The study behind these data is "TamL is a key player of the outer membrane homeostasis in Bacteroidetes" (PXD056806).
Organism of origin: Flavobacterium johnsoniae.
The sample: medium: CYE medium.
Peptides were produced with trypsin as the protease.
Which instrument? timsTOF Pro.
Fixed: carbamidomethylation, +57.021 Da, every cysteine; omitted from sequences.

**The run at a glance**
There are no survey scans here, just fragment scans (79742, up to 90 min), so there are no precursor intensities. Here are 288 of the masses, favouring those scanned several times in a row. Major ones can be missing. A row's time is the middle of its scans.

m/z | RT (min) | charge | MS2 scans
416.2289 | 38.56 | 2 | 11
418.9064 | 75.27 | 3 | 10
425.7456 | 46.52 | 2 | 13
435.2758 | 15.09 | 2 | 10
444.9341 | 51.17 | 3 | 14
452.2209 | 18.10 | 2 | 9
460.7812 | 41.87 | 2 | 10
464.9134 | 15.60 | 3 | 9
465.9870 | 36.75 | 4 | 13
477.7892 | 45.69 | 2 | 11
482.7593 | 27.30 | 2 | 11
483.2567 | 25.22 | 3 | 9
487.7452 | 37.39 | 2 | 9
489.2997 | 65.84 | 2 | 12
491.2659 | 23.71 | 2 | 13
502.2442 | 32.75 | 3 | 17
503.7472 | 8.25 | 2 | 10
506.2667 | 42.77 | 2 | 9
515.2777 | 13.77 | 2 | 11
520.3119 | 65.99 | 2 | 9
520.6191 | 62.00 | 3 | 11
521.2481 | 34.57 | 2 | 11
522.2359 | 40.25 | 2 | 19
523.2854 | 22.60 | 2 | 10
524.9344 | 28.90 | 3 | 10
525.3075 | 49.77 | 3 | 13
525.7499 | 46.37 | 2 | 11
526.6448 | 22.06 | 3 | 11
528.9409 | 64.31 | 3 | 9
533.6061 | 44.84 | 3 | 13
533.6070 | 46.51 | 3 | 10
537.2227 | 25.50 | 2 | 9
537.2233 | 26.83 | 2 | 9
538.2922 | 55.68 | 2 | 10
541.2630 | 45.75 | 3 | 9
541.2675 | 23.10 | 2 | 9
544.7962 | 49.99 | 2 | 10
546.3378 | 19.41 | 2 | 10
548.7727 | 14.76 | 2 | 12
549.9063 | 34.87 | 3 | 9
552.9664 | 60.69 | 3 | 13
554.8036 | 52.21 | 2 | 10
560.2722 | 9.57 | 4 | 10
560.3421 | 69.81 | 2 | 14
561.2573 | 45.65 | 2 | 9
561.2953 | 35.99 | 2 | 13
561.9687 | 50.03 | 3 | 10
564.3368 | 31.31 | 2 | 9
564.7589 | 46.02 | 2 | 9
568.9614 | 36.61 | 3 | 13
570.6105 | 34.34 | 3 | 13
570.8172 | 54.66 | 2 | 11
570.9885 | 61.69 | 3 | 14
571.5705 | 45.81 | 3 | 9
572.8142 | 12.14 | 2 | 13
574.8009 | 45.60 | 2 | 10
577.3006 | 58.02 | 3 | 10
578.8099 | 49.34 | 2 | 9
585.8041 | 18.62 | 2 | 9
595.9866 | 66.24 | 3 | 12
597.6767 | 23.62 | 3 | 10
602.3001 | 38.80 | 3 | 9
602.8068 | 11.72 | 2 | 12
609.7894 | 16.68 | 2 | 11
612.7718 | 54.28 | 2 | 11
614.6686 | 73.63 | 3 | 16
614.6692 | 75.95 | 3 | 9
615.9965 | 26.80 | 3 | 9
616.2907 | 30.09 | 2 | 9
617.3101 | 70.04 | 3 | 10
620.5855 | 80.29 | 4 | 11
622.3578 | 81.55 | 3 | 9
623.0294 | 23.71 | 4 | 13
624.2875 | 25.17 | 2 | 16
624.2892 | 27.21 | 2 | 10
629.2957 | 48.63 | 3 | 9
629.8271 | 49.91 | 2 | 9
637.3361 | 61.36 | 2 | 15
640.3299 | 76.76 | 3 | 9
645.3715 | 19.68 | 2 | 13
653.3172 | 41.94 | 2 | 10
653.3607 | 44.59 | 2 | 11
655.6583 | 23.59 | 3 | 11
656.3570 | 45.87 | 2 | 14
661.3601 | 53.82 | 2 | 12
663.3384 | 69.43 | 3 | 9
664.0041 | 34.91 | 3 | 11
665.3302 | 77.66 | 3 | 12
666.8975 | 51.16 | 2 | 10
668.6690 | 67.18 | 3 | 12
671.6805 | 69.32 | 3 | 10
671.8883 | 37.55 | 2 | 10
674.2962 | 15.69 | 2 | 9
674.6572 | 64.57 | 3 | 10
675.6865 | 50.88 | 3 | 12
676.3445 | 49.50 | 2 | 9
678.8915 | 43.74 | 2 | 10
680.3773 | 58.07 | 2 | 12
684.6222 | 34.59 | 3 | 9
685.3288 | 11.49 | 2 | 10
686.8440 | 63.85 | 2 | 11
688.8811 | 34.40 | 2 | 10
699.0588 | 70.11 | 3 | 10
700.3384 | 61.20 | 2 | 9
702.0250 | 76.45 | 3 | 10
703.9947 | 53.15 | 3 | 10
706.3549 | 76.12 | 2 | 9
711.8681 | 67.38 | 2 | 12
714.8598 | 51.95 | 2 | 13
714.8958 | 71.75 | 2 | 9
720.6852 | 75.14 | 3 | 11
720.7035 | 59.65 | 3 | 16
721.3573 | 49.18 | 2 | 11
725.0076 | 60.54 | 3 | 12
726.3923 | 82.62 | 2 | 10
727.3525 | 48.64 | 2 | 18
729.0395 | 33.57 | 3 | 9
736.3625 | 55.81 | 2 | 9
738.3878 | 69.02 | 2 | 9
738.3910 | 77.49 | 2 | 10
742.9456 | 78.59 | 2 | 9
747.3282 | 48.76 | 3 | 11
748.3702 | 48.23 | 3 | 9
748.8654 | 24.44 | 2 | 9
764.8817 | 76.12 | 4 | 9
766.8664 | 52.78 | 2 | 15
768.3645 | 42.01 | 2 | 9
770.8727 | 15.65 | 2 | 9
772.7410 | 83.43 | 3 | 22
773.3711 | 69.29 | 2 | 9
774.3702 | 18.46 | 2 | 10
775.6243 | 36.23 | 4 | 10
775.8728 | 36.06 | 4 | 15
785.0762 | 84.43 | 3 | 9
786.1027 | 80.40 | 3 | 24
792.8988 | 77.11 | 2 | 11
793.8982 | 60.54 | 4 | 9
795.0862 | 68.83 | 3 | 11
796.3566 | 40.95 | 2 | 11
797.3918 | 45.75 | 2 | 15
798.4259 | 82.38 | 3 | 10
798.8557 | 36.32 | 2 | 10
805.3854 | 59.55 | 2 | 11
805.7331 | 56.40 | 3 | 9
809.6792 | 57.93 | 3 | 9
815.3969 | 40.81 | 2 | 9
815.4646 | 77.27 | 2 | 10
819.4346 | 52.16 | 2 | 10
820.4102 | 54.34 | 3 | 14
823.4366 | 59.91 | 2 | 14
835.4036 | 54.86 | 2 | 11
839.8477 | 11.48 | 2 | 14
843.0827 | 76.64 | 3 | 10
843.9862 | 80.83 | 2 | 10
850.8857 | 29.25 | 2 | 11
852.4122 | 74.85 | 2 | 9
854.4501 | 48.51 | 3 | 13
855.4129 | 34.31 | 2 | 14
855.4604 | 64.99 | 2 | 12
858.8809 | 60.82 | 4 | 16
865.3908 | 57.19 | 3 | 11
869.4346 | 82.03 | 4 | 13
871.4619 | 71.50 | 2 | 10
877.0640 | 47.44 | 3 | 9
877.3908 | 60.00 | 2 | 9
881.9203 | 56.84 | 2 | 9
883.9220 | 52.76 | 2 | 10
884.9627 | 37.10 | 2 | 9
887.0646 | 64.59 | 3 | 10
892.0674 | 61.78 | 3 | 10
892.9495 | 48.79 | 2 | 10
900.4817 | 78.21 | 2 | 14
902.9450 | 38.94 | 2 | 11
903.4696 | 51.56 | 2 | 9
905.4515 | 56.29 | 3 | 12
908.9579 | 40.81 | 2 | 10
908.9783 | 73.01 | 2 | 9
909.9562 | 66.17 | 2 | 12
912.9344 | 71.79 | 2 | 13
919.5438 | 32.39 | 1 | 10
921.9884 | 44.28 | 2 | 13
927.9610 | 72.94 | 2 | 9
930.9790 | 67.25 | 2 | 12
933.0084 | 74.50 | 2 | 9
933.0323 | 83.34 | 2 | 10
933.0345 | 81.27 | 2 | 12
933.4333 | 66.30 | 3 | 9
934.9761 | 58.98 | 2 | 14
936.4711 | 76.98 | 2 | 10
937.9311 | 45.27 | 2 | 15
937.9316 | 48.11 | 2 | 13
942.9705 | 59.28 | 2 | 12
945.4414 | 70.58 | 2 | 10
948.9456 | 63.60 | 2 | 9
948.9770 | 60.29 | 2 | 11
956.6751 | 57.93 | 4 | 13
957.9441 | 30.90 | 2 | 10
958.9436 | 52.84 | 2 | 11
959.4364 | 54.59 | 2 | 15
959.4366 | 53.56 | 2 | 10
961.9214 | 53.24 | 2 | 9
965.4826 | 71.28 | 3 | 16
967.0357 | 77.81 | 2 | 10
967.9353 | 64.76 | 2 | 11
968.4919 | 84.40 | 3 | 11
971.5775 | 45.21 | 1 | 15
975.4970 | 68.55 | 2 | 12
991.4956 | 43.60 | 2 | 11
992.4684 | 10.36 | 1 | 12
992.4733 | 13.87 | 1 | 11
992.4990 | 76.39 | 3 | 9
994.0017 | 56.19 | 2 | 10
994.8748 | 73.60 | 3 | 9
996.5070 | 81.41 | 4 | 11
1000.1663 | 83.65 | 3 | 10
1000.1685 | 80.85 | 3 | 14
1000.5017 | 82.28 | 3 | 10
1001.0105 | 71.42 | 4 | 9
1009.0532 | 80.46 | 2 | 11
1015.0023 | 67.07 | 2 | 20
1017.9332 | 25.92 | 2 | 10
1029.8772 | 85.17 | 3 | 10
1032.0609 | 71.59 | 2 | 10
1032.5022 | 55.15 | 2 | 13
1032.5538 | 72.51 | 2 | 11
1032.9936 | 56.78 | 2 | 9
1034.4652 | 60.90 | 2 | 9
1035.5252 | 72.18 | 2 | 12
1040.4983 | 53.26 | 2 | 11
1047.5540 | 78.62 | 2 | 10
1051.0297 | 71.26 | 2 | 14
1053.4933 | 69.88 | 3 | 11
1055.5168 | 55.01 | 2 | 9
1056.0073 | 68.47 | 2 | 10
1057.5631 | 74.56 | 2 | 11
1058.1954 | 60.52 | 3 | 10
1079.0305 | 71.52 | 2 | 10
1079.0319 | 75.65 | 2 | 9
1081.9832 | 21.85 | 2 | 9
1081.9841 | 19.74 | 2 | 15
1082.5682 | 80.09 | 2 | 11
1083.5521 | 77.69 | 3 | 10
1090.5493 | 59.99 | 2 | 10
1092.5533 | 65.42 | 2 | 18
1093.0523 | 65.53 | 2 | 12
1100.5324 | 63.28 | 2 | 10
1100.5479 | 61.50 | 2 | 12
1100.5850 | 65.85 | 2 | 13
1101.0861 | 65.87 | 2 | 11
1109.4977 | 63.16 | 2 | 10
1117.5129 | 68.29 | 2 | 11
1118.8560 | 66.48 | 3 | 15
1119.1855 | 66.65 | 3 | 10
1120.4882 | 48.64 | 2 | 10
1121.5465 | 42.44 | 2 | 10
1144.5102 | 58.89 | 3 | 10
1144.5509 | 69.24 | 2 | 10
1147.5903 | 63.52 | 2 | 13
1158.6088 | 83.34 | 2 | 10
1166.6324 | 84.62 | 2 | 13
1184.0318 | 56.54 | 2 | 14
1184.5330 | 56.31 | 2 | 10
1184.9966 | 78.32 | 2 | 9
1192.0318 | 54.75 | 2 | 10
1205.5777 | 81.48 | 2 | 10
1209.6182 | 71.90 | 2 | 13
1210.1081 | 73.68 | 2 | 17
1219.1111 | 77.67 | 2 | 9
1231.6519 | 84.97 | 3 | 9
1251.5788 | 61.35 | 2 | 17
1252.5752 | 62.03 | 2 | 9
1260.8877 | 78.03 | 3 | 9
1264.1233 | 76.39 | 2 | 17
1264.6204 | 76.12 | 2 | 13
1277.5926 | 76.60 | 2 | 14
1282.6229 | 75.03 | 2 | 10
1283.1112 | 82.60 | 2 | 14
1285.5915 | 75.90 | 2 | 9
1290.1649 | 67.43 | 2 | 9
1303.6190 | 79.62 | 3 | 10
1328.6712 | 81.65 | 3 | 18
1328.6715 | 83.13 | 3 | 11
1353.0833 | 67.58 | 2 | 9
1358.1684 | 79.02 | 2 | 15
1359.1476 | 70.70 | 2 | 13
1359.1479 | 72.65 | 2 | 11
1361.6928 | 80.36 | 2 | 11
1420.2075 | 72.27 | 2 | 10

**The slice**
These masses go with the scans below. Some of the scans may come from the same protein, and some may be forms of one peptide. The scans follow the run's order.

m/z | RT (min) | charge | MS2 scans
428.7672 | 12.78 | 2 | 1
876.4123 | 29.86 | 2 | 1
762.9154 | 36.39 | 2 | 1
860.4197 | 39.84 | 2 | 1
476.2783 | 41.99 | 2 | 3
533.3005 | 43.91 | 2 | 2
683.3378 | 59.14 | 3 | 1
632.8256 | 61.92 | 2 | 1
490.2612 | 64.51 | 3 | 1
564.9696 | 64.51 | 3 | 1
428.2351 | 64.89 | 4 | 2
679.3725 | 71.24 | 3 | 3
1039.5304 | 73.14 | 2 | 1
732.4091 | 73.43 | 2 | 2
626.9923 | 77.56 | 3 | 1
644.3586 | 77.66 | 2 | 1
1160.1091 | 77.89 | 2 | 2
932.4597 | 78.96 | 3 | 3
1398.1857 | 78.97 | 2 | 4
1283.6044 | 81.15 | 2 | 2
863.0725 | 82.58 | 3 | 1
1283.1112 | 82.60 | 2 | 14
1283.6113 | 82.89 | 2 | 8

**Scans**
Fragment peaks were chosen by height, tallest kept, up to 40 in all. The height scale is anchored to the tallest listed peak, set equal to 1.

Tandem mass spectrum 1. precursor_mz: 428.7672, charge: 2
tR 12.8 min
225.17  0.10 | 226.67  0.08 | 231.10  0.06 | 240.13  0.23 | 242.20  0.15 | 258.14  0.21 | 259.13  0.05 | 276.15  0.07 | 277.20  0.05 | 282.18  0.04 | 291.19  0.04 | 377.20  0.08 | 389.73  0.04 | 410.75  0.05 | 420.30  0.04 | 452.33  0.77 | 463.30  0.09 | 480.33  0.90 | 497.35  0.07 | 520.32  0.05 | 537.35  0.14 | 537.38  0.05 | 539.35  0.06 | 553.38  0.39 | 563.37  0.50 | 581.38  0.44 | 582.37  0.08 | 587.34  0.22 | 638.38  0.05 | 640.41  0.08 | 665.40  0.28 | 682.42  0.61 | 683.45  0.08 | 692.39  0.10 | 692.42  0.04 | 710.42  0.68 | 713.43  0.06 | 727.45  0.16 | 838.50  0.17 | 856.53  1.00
Assigned peaks:
276.15,y2+
377.20,y3+
587.34,y5+
480.33,b4+
581.38,b5+
291.19,b5++
710.42,b6+
258.14,y2-H2O+
259.13,y2-NH3+
682.42,y6-H2O+
463.30,b4-NH3+
563.37,b5-H2O+
282.18,b5-H2O++
692.42,b6-H2O+
242.20,a2+
452.33,a4+
553.38,a5+
231.10,int(TE)
Putative peptide: RIPITEK
ID confidence: high

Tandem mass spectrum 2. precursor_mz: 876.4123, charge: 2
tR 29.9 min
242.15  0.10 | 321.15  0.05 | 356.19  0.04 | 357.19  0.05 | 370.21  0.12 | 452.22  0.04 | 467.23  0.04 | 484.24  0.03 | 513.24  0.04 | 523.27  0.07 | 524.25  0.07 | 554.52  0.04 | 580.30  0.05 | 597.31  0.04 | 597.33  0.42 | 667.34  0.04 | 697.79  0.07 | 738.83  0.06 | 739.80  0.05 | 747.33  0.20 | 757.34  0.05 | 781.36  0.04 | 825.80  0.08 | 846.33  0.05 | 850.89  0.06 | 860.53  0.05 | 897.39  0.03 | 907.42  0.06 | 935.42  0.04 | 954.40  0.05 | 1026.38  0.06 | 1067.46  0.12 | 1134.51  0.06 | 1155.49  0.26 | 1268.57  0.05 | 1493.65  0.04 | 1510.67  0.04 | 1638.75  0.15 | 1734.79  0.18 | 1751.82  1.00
Assigned peaks:
452.22,y3+
523.27,y4+
897.39,y7+
954.40,y8+
1155.49,y10+
1268.57,y11+
1510.67,y13+
1638.75,y14+
242.15,b2+
370.21,b3+
597.33,b5+
321.15,y2-NH3+
1493.65,y13-NH3+
747.33,y13-NH3++
467.23,b4-NH3+
580.30,b5-NH3+
667.34,b6-NH3+
1751.82,precursor+
356.19,int(QNL)
Putative peptide: IQQNLSNGNMEANYR
ID confidence: very high

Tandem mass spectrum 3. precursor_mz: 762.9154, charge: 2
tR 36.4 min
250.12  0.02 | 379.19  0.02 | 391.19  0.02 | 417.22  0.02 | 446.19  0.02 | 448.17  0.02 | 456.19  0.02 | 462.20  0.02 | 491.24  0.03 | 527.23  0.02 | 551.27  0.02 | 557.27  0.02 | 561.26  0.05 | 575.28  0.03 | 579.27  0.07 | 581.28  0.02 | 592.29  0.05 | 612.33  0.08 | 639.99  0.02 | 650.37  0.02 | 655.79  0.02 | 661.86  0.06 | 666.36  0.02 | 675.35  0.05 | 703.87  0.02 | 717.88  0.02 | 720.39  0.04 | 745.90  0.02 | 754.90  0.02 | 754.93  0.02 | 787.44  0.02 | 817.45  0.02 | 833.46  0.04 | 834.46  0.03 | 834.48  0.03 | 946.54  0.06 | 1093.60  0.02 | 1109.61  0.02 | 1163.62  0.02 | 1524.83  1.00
Assigned peaks:
491.24,y4+
592.29,y5+
720.39,y6+
833.46,y7+
1109.61,y9+
612.33,y10++
661.86,y11++
579.27,b5+
1163.62,b10+
561.26,b5-H2O+
787.44,b7-H2O+
391.19,int(NYI)
Putative peptide: TTVNYILKTENTK
ID confidence: very high

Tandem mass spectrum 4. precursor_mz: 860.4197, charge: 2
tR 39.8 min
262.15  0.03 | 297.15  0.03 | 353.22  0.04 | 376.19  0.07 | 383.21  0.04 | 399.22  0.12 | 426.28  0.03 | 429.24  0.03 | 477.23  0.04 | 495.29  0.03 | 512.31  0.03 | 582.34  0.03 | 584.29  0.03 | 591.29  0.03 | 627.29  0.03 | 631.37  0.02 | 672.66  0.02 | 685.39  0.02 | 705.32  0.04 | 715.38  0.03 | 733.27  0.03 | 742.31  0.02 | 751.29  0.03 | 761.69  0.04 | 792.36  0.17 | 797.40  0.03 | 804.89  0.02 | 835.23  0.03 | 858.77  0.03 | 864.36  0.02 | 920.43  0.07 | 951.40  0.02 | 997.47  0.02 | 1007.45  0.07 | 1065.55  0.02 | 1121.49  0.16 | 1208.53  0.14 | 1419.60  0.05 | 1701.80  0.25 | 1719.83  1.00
Assigned peaks:
262.15,y2+
376.19,y3+
477.23,y4+
591.29,y5+
705.32,y6+
792.36,y7+
920.43,y8+
1007.45,y9+
1121.49,y10+
1208.53,y11+
399.22,b4+
512.31,b5+
1419.60,y13-NH3+
1719.83,precursor+
Putative peptide: LGIDLSNSQSNNTNSR
ID confidence: very high

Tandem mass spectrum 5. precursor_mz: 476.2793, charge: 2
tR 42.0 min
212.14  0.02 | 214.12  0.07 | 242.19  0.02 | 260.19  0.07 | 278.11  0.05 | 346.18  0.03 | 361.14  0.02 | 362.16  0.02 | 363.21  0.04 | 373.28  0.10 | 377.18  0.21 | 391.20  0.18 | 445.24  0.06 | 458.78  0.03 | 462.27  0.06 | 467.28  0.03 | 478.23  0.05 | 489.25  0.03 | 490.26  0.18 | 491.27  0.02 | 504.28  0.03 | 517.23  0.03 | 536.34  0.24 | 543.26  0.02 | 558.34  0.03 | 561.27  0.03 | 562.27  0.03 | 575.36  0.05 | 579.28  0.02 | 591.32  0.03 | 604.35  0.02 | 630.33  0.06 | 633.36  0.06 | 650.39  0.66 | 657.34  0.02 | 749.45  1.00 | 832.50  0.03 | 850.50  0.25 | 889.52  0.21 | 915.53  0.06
Compared with scan 3, this peptide measures about 573.27 Da lighter. Shared peaks include that scan's b5+. Shifted by that mass: that scan's y7+ to 260.19 (y2+ here), y9+ to 536.34 (y4+ here).
Assigned peaks:
260.19,y2+
373.28,y3+
536.34,y4+
650.39,y5+
749.45,y6+
850.50,y7+
579.28,b5+
242.19,y2-H2O+
633.36,y5-NH3+
832.50,y7-H2O+
467.28,precursor-H2O++
214.12,int(VN)
278.11,int(NY)
377.18,int(VNY)
391.20,int(NYI)
478.23,int(TVNY)
490.26,int(VNYI)
504.28,int(NYIL)
Putative peptide: TTVNYILK
ID confidence: very high

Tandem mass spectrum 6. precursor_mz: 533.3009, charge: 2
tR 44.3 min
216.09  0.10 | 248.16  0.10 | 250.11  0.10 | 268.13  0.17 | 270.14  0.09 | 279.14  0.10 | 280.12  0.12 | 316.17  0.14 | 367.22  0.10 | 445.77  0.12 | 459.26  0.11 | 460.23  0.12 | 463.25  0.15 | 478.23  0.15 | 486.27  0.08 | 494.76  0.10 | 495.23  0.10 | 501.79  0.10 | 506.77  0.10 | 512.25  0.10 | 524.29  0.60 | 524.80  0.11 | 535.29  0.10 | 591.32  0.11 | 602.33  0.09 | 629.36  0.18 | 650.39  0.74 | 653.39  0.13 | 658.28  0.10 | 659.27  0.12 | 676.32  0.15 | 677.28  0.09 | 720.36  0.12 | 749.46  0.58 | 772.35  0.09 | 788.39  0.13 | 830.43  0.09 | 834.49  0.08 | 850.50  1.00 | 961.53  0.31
Assigned peaks:
650.39,y5+
749.46,y6+
850.50,y7+
216.09,b2+
512.25,b5-H2O+
788.39,b7-H2O+
524.29,precursor-H2O++
524.80,precursor-NH3++
478.23,int(TVNY)
Putative peptide: NTTVNYILK
ID confidence: low

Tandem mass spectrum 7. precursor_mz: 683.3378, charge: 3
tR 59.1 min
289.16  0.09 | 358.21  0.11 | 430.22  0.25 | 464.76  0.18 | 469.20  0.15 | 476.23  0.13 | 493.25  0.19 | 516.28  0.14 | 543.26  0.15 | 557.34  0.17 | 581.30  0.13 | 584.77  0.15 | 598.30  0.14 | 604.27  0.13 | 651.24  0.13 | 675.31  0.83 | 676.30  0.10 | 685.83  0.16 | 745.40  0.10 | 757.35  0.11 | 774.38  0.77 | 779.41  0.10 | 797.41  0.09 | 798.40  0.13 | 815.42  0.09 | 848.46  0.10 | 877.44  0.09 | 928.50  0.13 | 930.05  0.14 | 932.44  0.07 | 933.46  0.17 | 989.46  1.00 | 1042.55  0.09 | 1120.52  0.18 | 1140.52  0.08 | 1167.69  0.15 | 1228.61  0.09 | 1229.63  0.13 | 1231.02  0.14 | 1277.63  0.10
Assigned peaks:
289.16,y2+
604.27,y5+
675.31,y6+
774.38,y7+
932.44,y9+
989.46,y10+
1120.52,y11+
815.42,b9+
928.50,b10+
757.35,y7-NH3+
797.41,b9-H2O+
798.40,b9-NH3+
Putative peptide: TVLANSGTAIMGSAVAEGENR
ID confidence: high

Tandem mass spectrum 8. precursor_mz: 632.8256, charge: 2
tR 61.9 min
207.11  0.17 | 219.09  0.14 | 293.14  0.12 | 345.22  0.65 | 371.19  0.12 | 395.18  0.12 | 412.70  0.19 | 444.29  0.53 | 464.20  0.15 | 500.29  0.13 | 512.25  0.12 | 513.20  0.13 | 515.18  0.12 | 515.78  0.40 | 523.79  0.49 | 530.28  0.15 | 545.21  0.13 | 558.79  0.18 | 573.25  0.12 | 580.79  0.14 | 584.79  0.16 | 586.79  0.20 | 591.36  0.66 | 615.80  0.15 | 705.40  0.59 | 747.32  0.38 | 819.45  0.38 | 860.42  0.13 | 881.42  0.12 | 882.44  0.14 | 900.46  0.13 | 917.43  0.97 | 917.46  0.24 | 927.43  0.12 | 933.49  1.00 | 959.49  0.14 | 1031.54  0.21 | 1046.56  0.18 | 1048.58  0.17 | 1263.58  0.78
Assigned peaks:
345.22,y3+
444.29,y4+
591.36,y5+
705.40,y6+
819.45,y7+
933.49,y8+
1046.56,y9+
523.79,y9++
580.79,y10-NH3++
Putative peptide: SMLNNNFVGLR
ID confidence: very high

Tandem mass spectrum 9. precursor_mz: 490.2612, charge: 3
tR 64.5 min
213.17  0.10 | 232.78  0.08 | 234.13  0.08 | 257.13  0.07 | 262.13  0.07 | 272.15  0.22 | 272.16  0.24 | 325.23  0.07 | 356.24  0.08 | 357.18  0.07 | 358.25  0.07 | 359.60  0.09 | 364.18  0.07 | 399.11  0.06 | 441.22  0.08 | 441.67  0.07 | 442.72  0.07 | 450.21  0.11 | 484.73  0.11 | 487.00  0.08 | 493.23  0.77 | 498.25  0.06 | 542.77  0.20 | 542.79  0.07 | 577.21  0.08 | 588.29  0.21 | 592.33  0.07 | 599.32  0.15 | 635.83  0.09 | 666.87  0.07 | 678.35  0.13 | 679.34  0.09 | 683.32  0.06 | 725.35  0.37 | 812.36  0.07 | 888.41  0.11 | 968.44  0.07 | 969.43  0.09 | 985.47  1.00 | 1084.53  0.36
Assigned peaks:
441.22,y3+
588.29,y4+
725.35,y5+
888.41,y6+
985.47,y7+
493.23,y7++
1084.53,y8+
542.77,y8++
599.32,y9++
678.35,y11++
272.16,b3+
968.44,y7-NH3+
484.73,y7-NH3++
Putative peptide: ISALVPYHFHER
ID confidence: very high

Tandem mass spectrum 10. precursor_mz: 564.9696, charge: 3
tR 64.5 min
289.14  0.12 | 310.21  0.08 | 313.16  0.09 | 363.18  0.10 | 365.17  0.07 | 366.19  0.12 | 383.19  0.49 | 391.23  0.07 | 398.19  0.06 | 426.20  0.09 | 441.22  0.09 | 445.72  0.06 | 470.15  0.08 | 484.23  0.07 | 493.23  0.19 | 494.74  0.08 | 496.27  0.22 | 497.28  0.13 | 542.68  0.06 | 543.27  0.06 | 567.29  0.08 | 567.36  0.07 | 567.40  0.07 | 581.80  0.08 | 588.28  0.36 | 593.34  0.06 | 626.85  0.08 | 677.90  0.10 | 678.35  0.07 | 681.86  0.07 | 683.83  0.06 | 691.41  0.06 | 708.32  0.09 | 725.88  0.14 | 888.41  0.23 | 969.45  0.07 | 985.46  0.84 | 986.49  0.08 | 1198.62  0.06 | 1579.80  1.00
Against scan 9, the neutral mass is about 224.13 Da heavier. Recurring here: that scan's y3+, y4+, y6+, y7+, y7++ and y11++.
Assigned peaks:
441.22,y3+
588.28,y4+
363.18,y5++
888.41,y6+
985.46,y7+
493.23,y7++
678.35,y11++
1579.80,y13+
496.27,b5+
626.85,b11++
708.32,y5-NH3+
484.23,y7-H2O++
725.88,y12-H2O++
691.41,b7-NH3+
310.21,a3+
383.19,int(Q(-17.03)ISA)
Putative peptide: IQ(-17.03)ISALVPYHFHER
ID confidence: moderate

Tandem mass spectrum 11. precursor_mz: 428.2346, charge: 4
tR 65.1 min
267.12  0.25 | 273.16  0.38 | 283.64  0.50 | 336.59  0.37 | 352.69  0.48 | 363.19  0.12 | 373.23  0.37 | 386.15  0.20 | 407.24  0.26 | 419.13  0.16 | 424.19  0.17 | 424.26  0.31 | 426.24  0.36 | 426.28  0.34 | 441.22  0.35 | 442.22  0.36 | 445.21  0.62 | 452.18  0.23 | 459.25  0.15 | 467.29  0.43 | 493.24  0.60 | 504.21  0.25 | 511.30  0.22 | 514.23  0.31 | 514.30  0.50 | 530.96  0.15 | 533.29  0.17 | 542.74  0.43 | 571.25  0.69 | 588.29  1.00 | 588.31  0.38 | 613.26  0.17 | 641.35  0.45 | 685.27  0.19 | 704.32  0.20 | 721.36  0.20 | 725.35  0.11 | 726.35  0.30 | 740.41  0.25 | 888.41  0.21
Against scan 9, this peptide measures about 241.15 Da heavier. Recurring here: that scan's y3+, y4+, y5+, y6+ and y7++.
Assigned peaks:
441.22,y3+
588.29,y4+
725.35,y5+
888.41,y6+
493.24,y7++
424.19,y3-NH3+
571.25,y4-NH3+
424.26,b4-H2O+
Putative peptide: IQISALVPYHFHER
ID confidence: high

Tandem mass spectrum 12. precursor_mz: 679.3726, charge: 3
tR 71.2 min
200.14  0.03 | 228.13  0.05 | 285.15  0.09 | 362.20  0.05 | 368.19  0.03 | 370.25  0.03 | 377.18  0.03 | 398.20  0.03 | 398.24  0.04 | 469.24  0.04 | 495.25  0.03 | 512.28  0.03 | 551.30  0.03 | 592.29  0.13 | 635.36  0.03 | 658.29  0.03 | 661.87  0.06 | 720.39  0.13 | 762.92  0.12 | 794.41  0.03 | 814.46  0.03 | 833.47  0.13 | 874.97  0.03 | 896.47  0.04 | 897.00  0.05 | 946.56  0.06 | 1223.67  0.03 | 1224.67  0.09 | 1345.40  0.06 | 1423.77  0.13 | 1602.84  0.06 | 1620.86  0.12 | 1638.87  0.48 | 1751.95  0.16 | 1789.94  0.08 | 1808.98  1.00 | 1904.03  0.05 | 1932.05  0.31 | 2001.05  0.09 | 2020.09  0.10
Against scan 3, the neutral mass is about 511.28 Da heavier. The peaks in common include that scan's y5+, y6+, y7+ and y11++.
Assigned peaks:
362.20,y3+
592.29,y5+
720.39,y6+
833.47,y7+
946.56,y8+
1223.67,y10+
661.87,y11++
1423.77,y12+
762.92,y13++
1638.87,y14+
1751.95,y15+
1808.98,y16+
228.13,b2+
285.15,b3+
398.24,b4+
512.28,b5+
1620.86,y14-H2O+
896.47,y16-NH3++
1904.03,y17-H2O+
495.25,b5-NH3+
200.14,a2+
377.18,int(VNY)
Putative peptide: NLGLNTTVNYILKTENTK
ID confidence: very high

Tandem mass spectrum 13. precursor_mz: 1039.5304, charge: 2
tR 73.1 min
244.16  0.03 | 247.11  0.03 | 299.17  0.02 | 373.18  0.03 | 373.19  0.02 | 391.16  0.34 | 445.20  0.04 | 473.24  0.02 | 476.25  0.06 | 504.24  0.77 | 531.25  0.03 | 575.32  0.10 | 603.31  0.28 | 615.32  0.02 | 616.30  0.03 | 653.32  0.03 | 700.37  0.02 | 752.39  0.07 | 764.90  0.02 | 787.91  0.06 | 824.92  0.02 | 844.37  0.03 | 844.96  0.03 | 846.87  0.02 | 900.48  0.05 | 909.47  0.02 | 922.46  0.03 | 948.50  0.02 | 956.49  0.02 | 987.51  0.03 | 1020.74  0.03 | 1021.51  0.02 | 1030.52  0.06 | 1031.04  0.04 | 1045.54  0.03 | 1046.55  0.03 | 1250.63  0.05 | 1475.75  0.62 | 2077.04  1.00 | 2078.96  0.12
Assigned peaks:
653.32,y5+
752.39,y6+
1250.63,y12+
1475.75,y14+
787.91,y15++
391.16,b3+
504.24,b4+
603.31,b5+
700.37,b6+
956.49,b9+
473.24,y4-NH3+
1030.52,precursor-H2O++
299.17,int(GLAG)
Putative peptide: DFQIVPQAGLAGEVYQTNK
ID confidence: high

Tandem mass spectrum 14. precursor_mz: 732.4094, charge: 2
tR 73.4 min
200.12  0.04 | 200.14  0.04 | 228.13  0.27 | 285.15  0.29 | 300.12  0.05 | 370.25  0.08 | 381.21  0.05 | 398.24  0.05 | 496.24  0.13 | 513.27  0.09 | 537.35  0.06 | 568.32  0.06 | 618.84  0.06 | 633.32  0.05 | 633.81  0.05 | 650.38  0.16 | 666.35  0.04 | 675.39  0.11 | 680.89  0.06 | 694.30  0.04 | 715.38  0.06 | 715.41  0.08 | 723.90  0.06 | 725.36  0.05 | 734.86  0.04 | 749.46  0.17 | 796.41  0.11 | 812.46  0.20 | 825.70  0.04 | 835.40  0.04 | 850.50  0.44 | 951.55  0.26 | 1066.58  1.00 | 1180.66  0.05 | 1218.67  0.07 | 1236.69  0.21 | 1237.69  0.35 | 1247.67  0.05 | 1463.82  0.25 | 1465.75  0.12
Compared with scan 5, this peptide measures about 512.26 Da heavier. Recurring here: that scan's y5+, y6+ and y7+.
Assigned peaks:
650.38,y5+
749.46,y6+
850.50,y7+
951.55,y8+
1066.58,y9+
1236.69,y11+
618.84,y11++
675.39,y12++
228.13,b2+
285.15,b3+
398.24,b4+
513.27,b5+
1218.67,y11-H2O+
381.21,b4-NH3+
496.24,b5-NH3+
796.41,b8-H2O+
200.14,a2+
370.25,a4+
723.90,precursor-NH3++
Putative peptide: NLGLN(+0.98)TTVNYILK
ID confidence: very high

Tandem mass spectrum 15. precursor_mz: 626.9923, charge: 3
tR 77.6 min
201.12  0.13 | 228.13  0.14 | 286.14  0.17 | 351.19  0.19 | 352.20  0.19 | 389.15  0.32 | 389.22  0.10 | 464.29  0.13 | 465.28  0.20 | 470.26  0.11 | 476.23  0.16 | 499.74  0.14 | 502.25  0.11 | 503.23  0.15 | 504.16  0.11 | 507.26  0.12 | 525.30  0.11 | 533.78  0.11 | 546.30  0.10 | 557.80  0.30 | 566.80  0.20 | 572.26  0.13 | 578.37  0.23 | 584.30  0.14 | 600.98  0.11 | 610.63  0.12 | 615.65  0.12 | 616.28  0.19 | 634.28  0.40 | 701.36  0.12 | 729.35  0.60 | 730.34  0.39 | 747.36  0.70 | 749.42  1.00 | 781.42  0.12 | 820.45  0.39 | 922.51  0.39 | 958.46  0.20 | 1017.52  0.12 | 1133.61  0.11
Assigned peaks:
464.29,y4+
749.42,y7+
820.45,y8+
566.80,y11++
584.30,y16+++
634.28,b5+
747.36,b6+
958.46,b8+
1017.52,y10-H2O+
557.80,y11-H2O++
389.15,b3-NH3+
616.28,b5-H2O+
729.35,b6-H2O+
730.34,b6-NH3+
228.13,int(NL)
286.14,int(GDI)
Putative peptide: QYNLDLPNTAGDILFGK
ID confidence: high

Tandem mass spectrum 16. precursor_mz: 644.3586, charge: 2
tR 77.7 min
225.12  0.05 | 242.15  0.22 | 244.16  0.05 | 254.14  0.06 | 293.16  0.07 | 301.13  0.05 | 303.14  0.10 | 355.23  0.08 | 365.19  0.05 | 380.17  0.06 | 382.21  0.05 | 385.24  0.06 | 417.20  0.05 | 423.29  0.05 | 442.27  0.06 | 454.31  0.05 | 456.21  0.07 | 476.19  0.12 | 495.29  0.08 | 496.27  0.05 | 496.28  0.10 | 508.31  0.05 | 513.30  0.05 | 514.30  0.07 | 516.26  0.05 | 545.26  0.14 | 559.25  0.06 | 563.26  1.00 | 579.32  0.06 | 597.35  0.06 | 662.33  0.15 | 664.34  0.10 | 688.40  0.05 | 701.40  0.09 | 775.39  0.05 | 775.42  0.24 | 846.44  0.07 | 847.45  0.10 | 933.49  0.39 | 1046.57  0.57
Assigned peaks:
303.14,y2+
563.26,y4+
662.33,y5+
775.42,y6+
846.44,y7+
933.49,y8+
1046.57,y9+
242.15,b2+
355.23,b3+
442.27,b4+
513.30,b5+
225.12,b2-NH3+
495.29,b5-H2O+
496.27,b5-NH3+
301.13,int(YH)
Putative peptide: IQISALVPYHF
ID confidence: very high

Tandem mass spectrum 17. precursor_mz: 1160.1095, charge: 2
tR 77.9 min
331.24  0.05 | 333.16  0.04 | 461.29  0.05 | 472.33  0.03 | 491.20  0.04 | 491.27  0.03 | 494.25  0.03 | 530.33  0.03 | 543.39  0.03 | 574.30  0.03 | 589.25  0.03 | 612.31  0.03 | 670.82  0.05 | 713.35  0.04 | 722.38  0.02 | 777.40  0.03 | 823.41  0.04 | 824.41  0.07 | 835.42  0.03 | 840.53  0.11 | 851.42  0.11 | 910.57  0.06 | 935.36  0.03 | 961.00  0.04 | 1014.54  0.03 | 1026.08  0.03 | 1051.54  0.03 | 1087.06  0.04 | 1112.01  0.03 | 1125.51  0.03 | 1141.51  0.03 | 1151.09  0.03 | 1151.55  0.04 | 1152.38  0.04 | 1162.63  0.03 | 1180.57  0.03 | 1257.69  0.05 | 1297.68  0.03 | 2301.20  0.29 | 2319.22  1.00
Assigned peaks:
331.24,y3+
530.33,y5+
910.57,y9+
491.27,b4+
851.42,b8+
1180.57,b13+
574.30,b5-H2O+
1151.09,precursor-H2O++
2319.22,precursor+
Putative peptide: MVFITAGMGGGTGTGAAPVIAQLAK
ID confidence: high

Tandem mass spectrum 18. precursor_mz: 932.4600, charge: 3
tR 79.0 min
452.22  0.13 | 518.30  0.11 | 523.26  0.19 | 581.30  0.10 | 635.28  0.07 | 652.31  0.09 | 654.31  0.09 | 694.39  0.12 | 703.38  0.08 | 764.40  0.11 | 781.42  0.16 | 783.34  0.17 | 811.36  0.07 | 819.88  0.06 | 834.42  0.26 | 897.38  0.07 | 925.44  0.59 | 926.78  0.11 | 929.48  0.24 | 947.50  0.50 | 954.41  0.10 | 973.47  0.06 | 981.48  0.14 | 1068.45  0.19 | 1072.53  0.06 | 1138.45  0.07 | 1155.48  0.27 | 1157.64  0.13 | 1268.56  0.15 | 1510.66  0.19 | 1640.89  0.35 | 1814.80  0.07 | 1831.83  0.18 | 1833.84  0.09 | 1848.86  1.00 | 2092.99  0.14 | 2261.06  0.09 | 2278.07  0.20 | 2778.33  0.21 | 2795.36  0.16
Compared with scan 2, the neutral mass is about 1043.55 Da heavier. The peaks in common include scan 2's y3+, y4+, y7+, y8+, y10+, y11+ and y13+. Moved by the same mass: scan 2's b5+ to 1640.89 (b15+ here).
Assigned peaks:
452.22,y3+
523.26,y4+
652.31,y5+
783.34,y6+
897.38,y7+
954.41,y8+
1068.45,y9+
1155.48,y10+
1268.56,y11+
1510.66,y13+
819.88,y14++
1848.86,y16+
981.48,y17++
2092.99,y18+
2278.07,y20+
518.30,b5+
703.38,b7+
834.42,b8+
947.50,b9+
1157.64,b11+
1640.89,b15+
635.28,y5-NH3+
1138.45,y10-NH3+
811.36,y14-NH3++
1831.83,y16-NH3+
2261.06,y20-NH3+
929.48,b9-H2O+
926.78,precursor-NH3+++
2795.36,precursor+
581.30,int(PIQQN)
694.39,int(PIQQNL)
Putative peptide: FSIGINAMLPIQQNLSNGNMEANYR
ID confidence: very high

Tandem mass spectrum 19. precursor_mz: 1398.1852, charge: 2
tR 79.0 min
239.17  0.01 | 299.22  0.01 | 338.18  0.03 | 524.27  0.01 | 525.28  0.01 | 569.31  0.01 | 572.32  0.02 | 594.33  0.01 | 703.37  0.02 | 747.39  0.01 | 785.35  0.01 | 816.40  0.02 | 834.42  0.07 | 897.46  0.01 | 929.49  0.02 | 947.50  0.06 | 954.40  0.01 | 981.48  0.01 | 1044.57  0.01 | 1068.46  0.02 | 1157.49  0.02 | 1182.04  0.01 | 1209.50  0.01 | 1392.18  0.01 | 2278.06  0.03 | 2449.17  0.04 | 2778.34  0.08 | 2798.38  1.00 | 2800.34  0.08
Same neutral mass as scan 18, at another charge and at about the same time. The peaks in common include scan 18's b7+, b8+, b9+, y8+, y9+, y17++ and y20+.
Assigned peaks:
338.18,y2+
954.40,y8+
1068.46,y9+
981.48,y17++
2278.06,y20+
703.37,b7+
834.42,b8+
947.50,b9+
1044.57,b10+
816.40,b8-H2O+
929.49,b9-H2O+
Putative peptide: FSIGINAMLPIQQNLSNGNMEANYR
ID confidence: high

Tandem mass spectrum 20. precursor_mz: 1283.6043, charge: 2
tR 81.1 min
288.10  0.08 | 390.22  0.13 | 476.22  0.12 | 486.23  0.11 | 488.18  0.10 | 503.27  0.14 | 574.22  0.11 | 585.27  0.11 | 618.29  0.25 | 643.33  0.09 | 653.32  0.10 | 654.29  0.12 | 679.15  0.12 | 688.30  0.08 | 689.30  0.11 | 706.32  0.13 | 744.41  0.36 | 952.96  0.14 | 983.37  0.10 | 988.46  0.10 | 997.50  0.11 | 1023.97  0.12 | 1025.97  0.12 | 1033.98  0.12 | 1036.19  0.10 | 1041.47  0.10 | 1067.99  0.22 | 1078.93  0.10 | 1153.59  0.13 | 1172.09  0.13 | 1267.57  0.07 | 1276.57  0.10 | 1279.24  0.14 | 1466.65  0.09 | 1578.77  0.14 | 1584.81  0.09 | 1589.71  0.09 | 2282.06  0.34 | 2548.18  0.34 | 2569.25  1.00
Assigned peaks:
503.27,y4+
744.41,y6+
1578.77,y13+
618.29,b6+
988.46,b9+
486.23,b5-H2O+
688.30,b7-NH3+
1589.71,b14-H2O+
Putative peptide: DGIFANSPWIDEN(+0.98)FNTIQAWAR
ID confidence: very low
Runners-up: DGIFANSPWIDENFN(+0.98)TIQAWAR [very low]; DGIFANSPWIDENFNTIQ(+0.98)AWAR [very low]
Too few site-determining ions to place the modification firmly.

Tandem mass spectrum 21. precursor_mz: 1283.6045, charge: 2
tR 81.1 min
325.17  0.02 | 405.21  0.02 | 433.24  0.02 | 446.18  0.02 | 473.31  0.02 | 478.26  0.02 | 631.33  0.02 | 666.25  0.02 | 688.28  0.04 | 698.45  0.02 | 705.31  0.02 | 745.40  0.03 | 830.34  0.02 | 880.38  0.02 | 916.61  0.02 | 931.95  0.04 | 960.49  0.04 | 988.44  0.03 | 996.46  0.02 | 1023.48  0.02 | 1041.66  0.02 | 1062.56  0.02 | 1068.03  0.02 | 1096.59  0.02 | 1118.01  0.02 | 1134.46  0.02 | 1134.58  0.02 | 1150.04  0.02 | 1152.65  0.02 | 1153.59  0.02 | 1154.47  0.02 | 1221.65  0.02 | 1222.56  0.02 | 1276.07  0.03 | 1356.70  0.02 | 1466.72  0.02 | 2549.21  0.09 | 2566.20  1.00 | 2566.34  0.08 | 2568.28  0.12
Assigned peaks:
631.33,y5+
960.49,y8+
705.31,b7+
988.44,b9+
1023.48,y17-NH3++
688.28,b7-NH3+
2566.20,precursor+
Putative peptide: DGIFANSPWIDENFN(+0.98)TIQAWAR
ID confidence: very low
Runners-up: DGIFANSPWIDENFNTIQ(+0.98)AWAR [very low]
Too few site-determining ions to place the modification firmly.

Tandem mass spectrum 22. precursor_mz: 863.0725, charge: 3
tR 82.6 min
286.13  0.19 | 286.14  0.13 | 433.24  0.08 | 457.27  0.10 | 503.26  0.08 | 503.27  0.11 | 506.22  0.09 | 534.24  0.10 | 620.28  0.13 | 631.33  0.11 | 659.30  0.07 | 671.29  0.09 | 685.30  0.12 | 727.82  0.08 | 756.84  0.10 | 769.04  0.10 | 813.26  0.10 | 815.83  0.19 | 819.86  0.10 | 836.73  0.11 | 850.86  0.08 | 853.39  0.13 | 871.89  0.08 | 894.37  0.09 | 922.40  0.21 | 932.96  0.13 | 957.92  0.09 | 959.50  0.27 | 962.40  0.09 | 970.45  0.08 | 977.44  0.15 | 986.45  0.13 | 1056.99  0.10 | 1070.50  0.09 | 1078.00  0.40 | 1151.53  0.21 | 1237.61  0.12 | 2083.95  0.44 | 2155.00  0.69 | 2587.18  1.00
Assigned peaks:
503.27,y4+
631.33,y5+
959.50,y8+
2083.95,y17+
2155.00,y18+
1078.00,y18++
1151.53,y19++
286.14,b3+
970.45,b9-H2O+
2587.18,precursor+
Putative peptide: DGIFANSPWIDENFNTIQAWAR, carrying a sodium ion in place of a proton (+21.982 Da) at an undetermined site
ID confidence: low

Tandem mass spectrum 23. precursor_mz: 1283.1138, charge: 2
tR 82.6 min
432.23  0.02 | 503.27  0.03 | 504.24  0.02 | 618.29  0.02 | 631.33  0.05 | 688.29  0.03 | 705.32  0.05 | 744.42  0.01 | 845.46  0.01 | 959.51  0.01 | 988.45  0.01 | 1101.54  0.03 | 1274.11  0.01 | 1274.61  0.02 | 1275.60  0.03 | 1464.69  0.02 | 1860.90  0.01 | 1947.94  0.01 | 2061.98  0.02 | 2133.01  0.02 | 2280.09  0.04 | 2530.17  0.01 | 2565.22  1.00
Assigned peaks:
432.23,y3+
503.27,y4+
631.33,y5+
744.42,y6+
845.46,y7+
959.51,y8+
1464.69,y12+
1860.90,y15+
1947.94,y16+
2061.98,y17+
2133.01,y18+
2280.09,y19+
504.24,b5+
618.29,b6+
705.32,b7+
988.45,b9+
1101.54,b10+
688.29,b7-NH3+
1274.11,precursor-H2O++
1274.61,precursor-NH3++
2565.22,precursor+
Putative peptide: DGIFANSPWIDENFNTIQAWAR
ID confidence: very high

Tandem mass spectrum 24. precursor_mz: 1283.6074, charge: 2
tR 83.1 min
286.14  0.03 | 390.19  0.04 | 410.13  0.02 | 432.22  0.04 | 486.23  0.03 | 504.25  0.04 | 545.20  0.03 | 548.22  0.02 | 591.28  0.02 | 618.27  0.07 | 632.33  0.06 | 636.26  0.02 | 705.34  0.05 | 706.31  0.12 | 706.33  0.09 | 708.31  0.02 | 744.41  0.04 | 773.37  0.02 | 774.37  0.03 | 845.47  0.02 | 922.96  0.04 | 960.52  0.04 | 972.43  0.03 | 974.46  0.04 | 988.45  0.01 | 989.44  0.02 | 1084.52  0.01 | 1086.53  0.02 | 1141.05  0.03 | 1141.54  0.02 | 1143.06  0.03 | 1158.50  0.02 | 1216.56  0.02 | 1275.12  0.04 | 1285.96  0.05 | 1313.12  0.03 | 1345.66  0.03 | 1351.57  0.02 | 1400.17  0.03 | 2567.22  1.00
Assigned peaks:
744.41,y6+
845.47,y7+
974.46,y16++
1141.05,y19++
286.14,b3+
504.25,b5+
706.31,b7+
989.44,b9+
486.23,b5-H2O+
1084.52,b10-H2O+
Putative peptide: DGIFAN(+0.98)SPWIDENFNTIQAWAR
ID confidence: very low

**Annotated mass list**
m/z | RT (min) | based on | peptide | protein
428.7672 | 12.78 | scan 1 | RIPITEK | Transporter (A0A1M5JLB0)
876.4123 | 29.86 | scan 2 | IQQNLSNGNMEANYR | Transporter (A0A1M5JLB0)
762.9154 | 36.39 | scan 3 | TTVNYILKTENTK | Transporter (A0A1M5JLB0)
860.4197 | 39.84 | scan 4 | LGIDLSNSQSNNTNSR | ftsZ
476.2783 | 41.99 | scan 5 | TTVNYILK | Transporter (A0A1M5JLB0)
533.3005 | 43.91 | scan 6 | NTTVNYILK (only a guess) | Transporter (A0A1M5JLB0), if the peptide is right
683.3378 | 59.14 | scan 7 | TVLANSGTAIMGSAVAEGENR | ftsZ
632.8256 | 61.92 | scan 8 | SMLNNNFVGLR | Transporter (A0A1M5JLB0)
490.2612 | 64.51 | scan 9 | ISALVPYHFHER | Transporter (A0A1M5JLB0)
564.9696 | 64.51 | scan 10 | IQ(-17.03)ISALVPYHFHER (uncertain) | Transporter (A0A1M5JLB0), if the peptide is right
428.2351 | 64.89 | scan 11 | IQISALVPYHFHER | Transporter (A0A1M5JLB0)
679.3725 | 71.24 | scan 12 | NLGLNTTVNYILKTENTK | Transporter (A0A1M5JLB0)
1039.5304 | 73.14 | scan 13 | DFQIVPQAGLAGEVYQTNK | Transporter (A0A1M5JLB0)
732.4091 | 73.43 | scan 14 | NLGLN(+0.98)TTVNYILK | Transporter (A0A1M5JLB0)
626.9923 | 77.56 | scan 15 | QYNLDLPNTAGDILFGK | Transporter (A0A1M5JLB0)
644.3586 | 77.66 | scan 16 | IQISALVPYHF | Transporter (A0A1M5JLB0)
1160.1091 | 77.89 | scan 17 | MVFITAGMGGGTGTGAAPVIAQLAK | ftsZ
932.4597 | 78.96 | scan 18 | FSIGINAMLPIQQNLSNGNMEANYR | Transporter (A0A1M5JLB0)
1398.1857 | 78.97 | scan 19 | FSIGINAMLPIQQNLSNGNMEANYR | Transporter (A0A1M5JLB0)
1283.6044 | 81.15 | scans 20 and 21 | DGIFANSPWIDEN(+0.98)FNTIQAWAR (only a guess) | Transporter (A0A1M5JLB0), if the peptide is right
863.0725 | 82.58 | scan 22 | DGIFANSPWIDENFNTIQAWAR and a sodium ion in place of a proton (+21.982 Da), position not fixed by the fragments (only a guess) | Transporter (A0A1M5JLB0), if the peptide is right
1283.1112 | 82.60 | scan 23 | DGIFANSPWIDENFNTIQAWAR | Transporter (A0A1M5JLB0)
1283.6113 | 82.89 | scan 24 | DGIFAN(+0.98)SPWIDENFNTIQAWAR (only a guess) | Transporter (A0A1M5JLB0), if the peptide is right

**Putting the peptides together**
- Scans 1, 2, 3, 5, 8, 9, 11, 12, 13, 14, 15, 16, 18, 19 and 23: 14 peptides of Transporter (SAMN05444388_102590, A0A1M5JLB0). These scans cover residues 57-67, 77-118, 202-219, 241-276 and 286-310 of its 319 residues. Scans 6, 10, 20, 21, 22 and 24 may belong here too.
- Scans 4, 7 and 17: 3 peptides of Cell division protein FtsZ (ftsZ, A5FIX1). These scans cover residues 107-131, 224-244 and 620-635 of its 660 residues.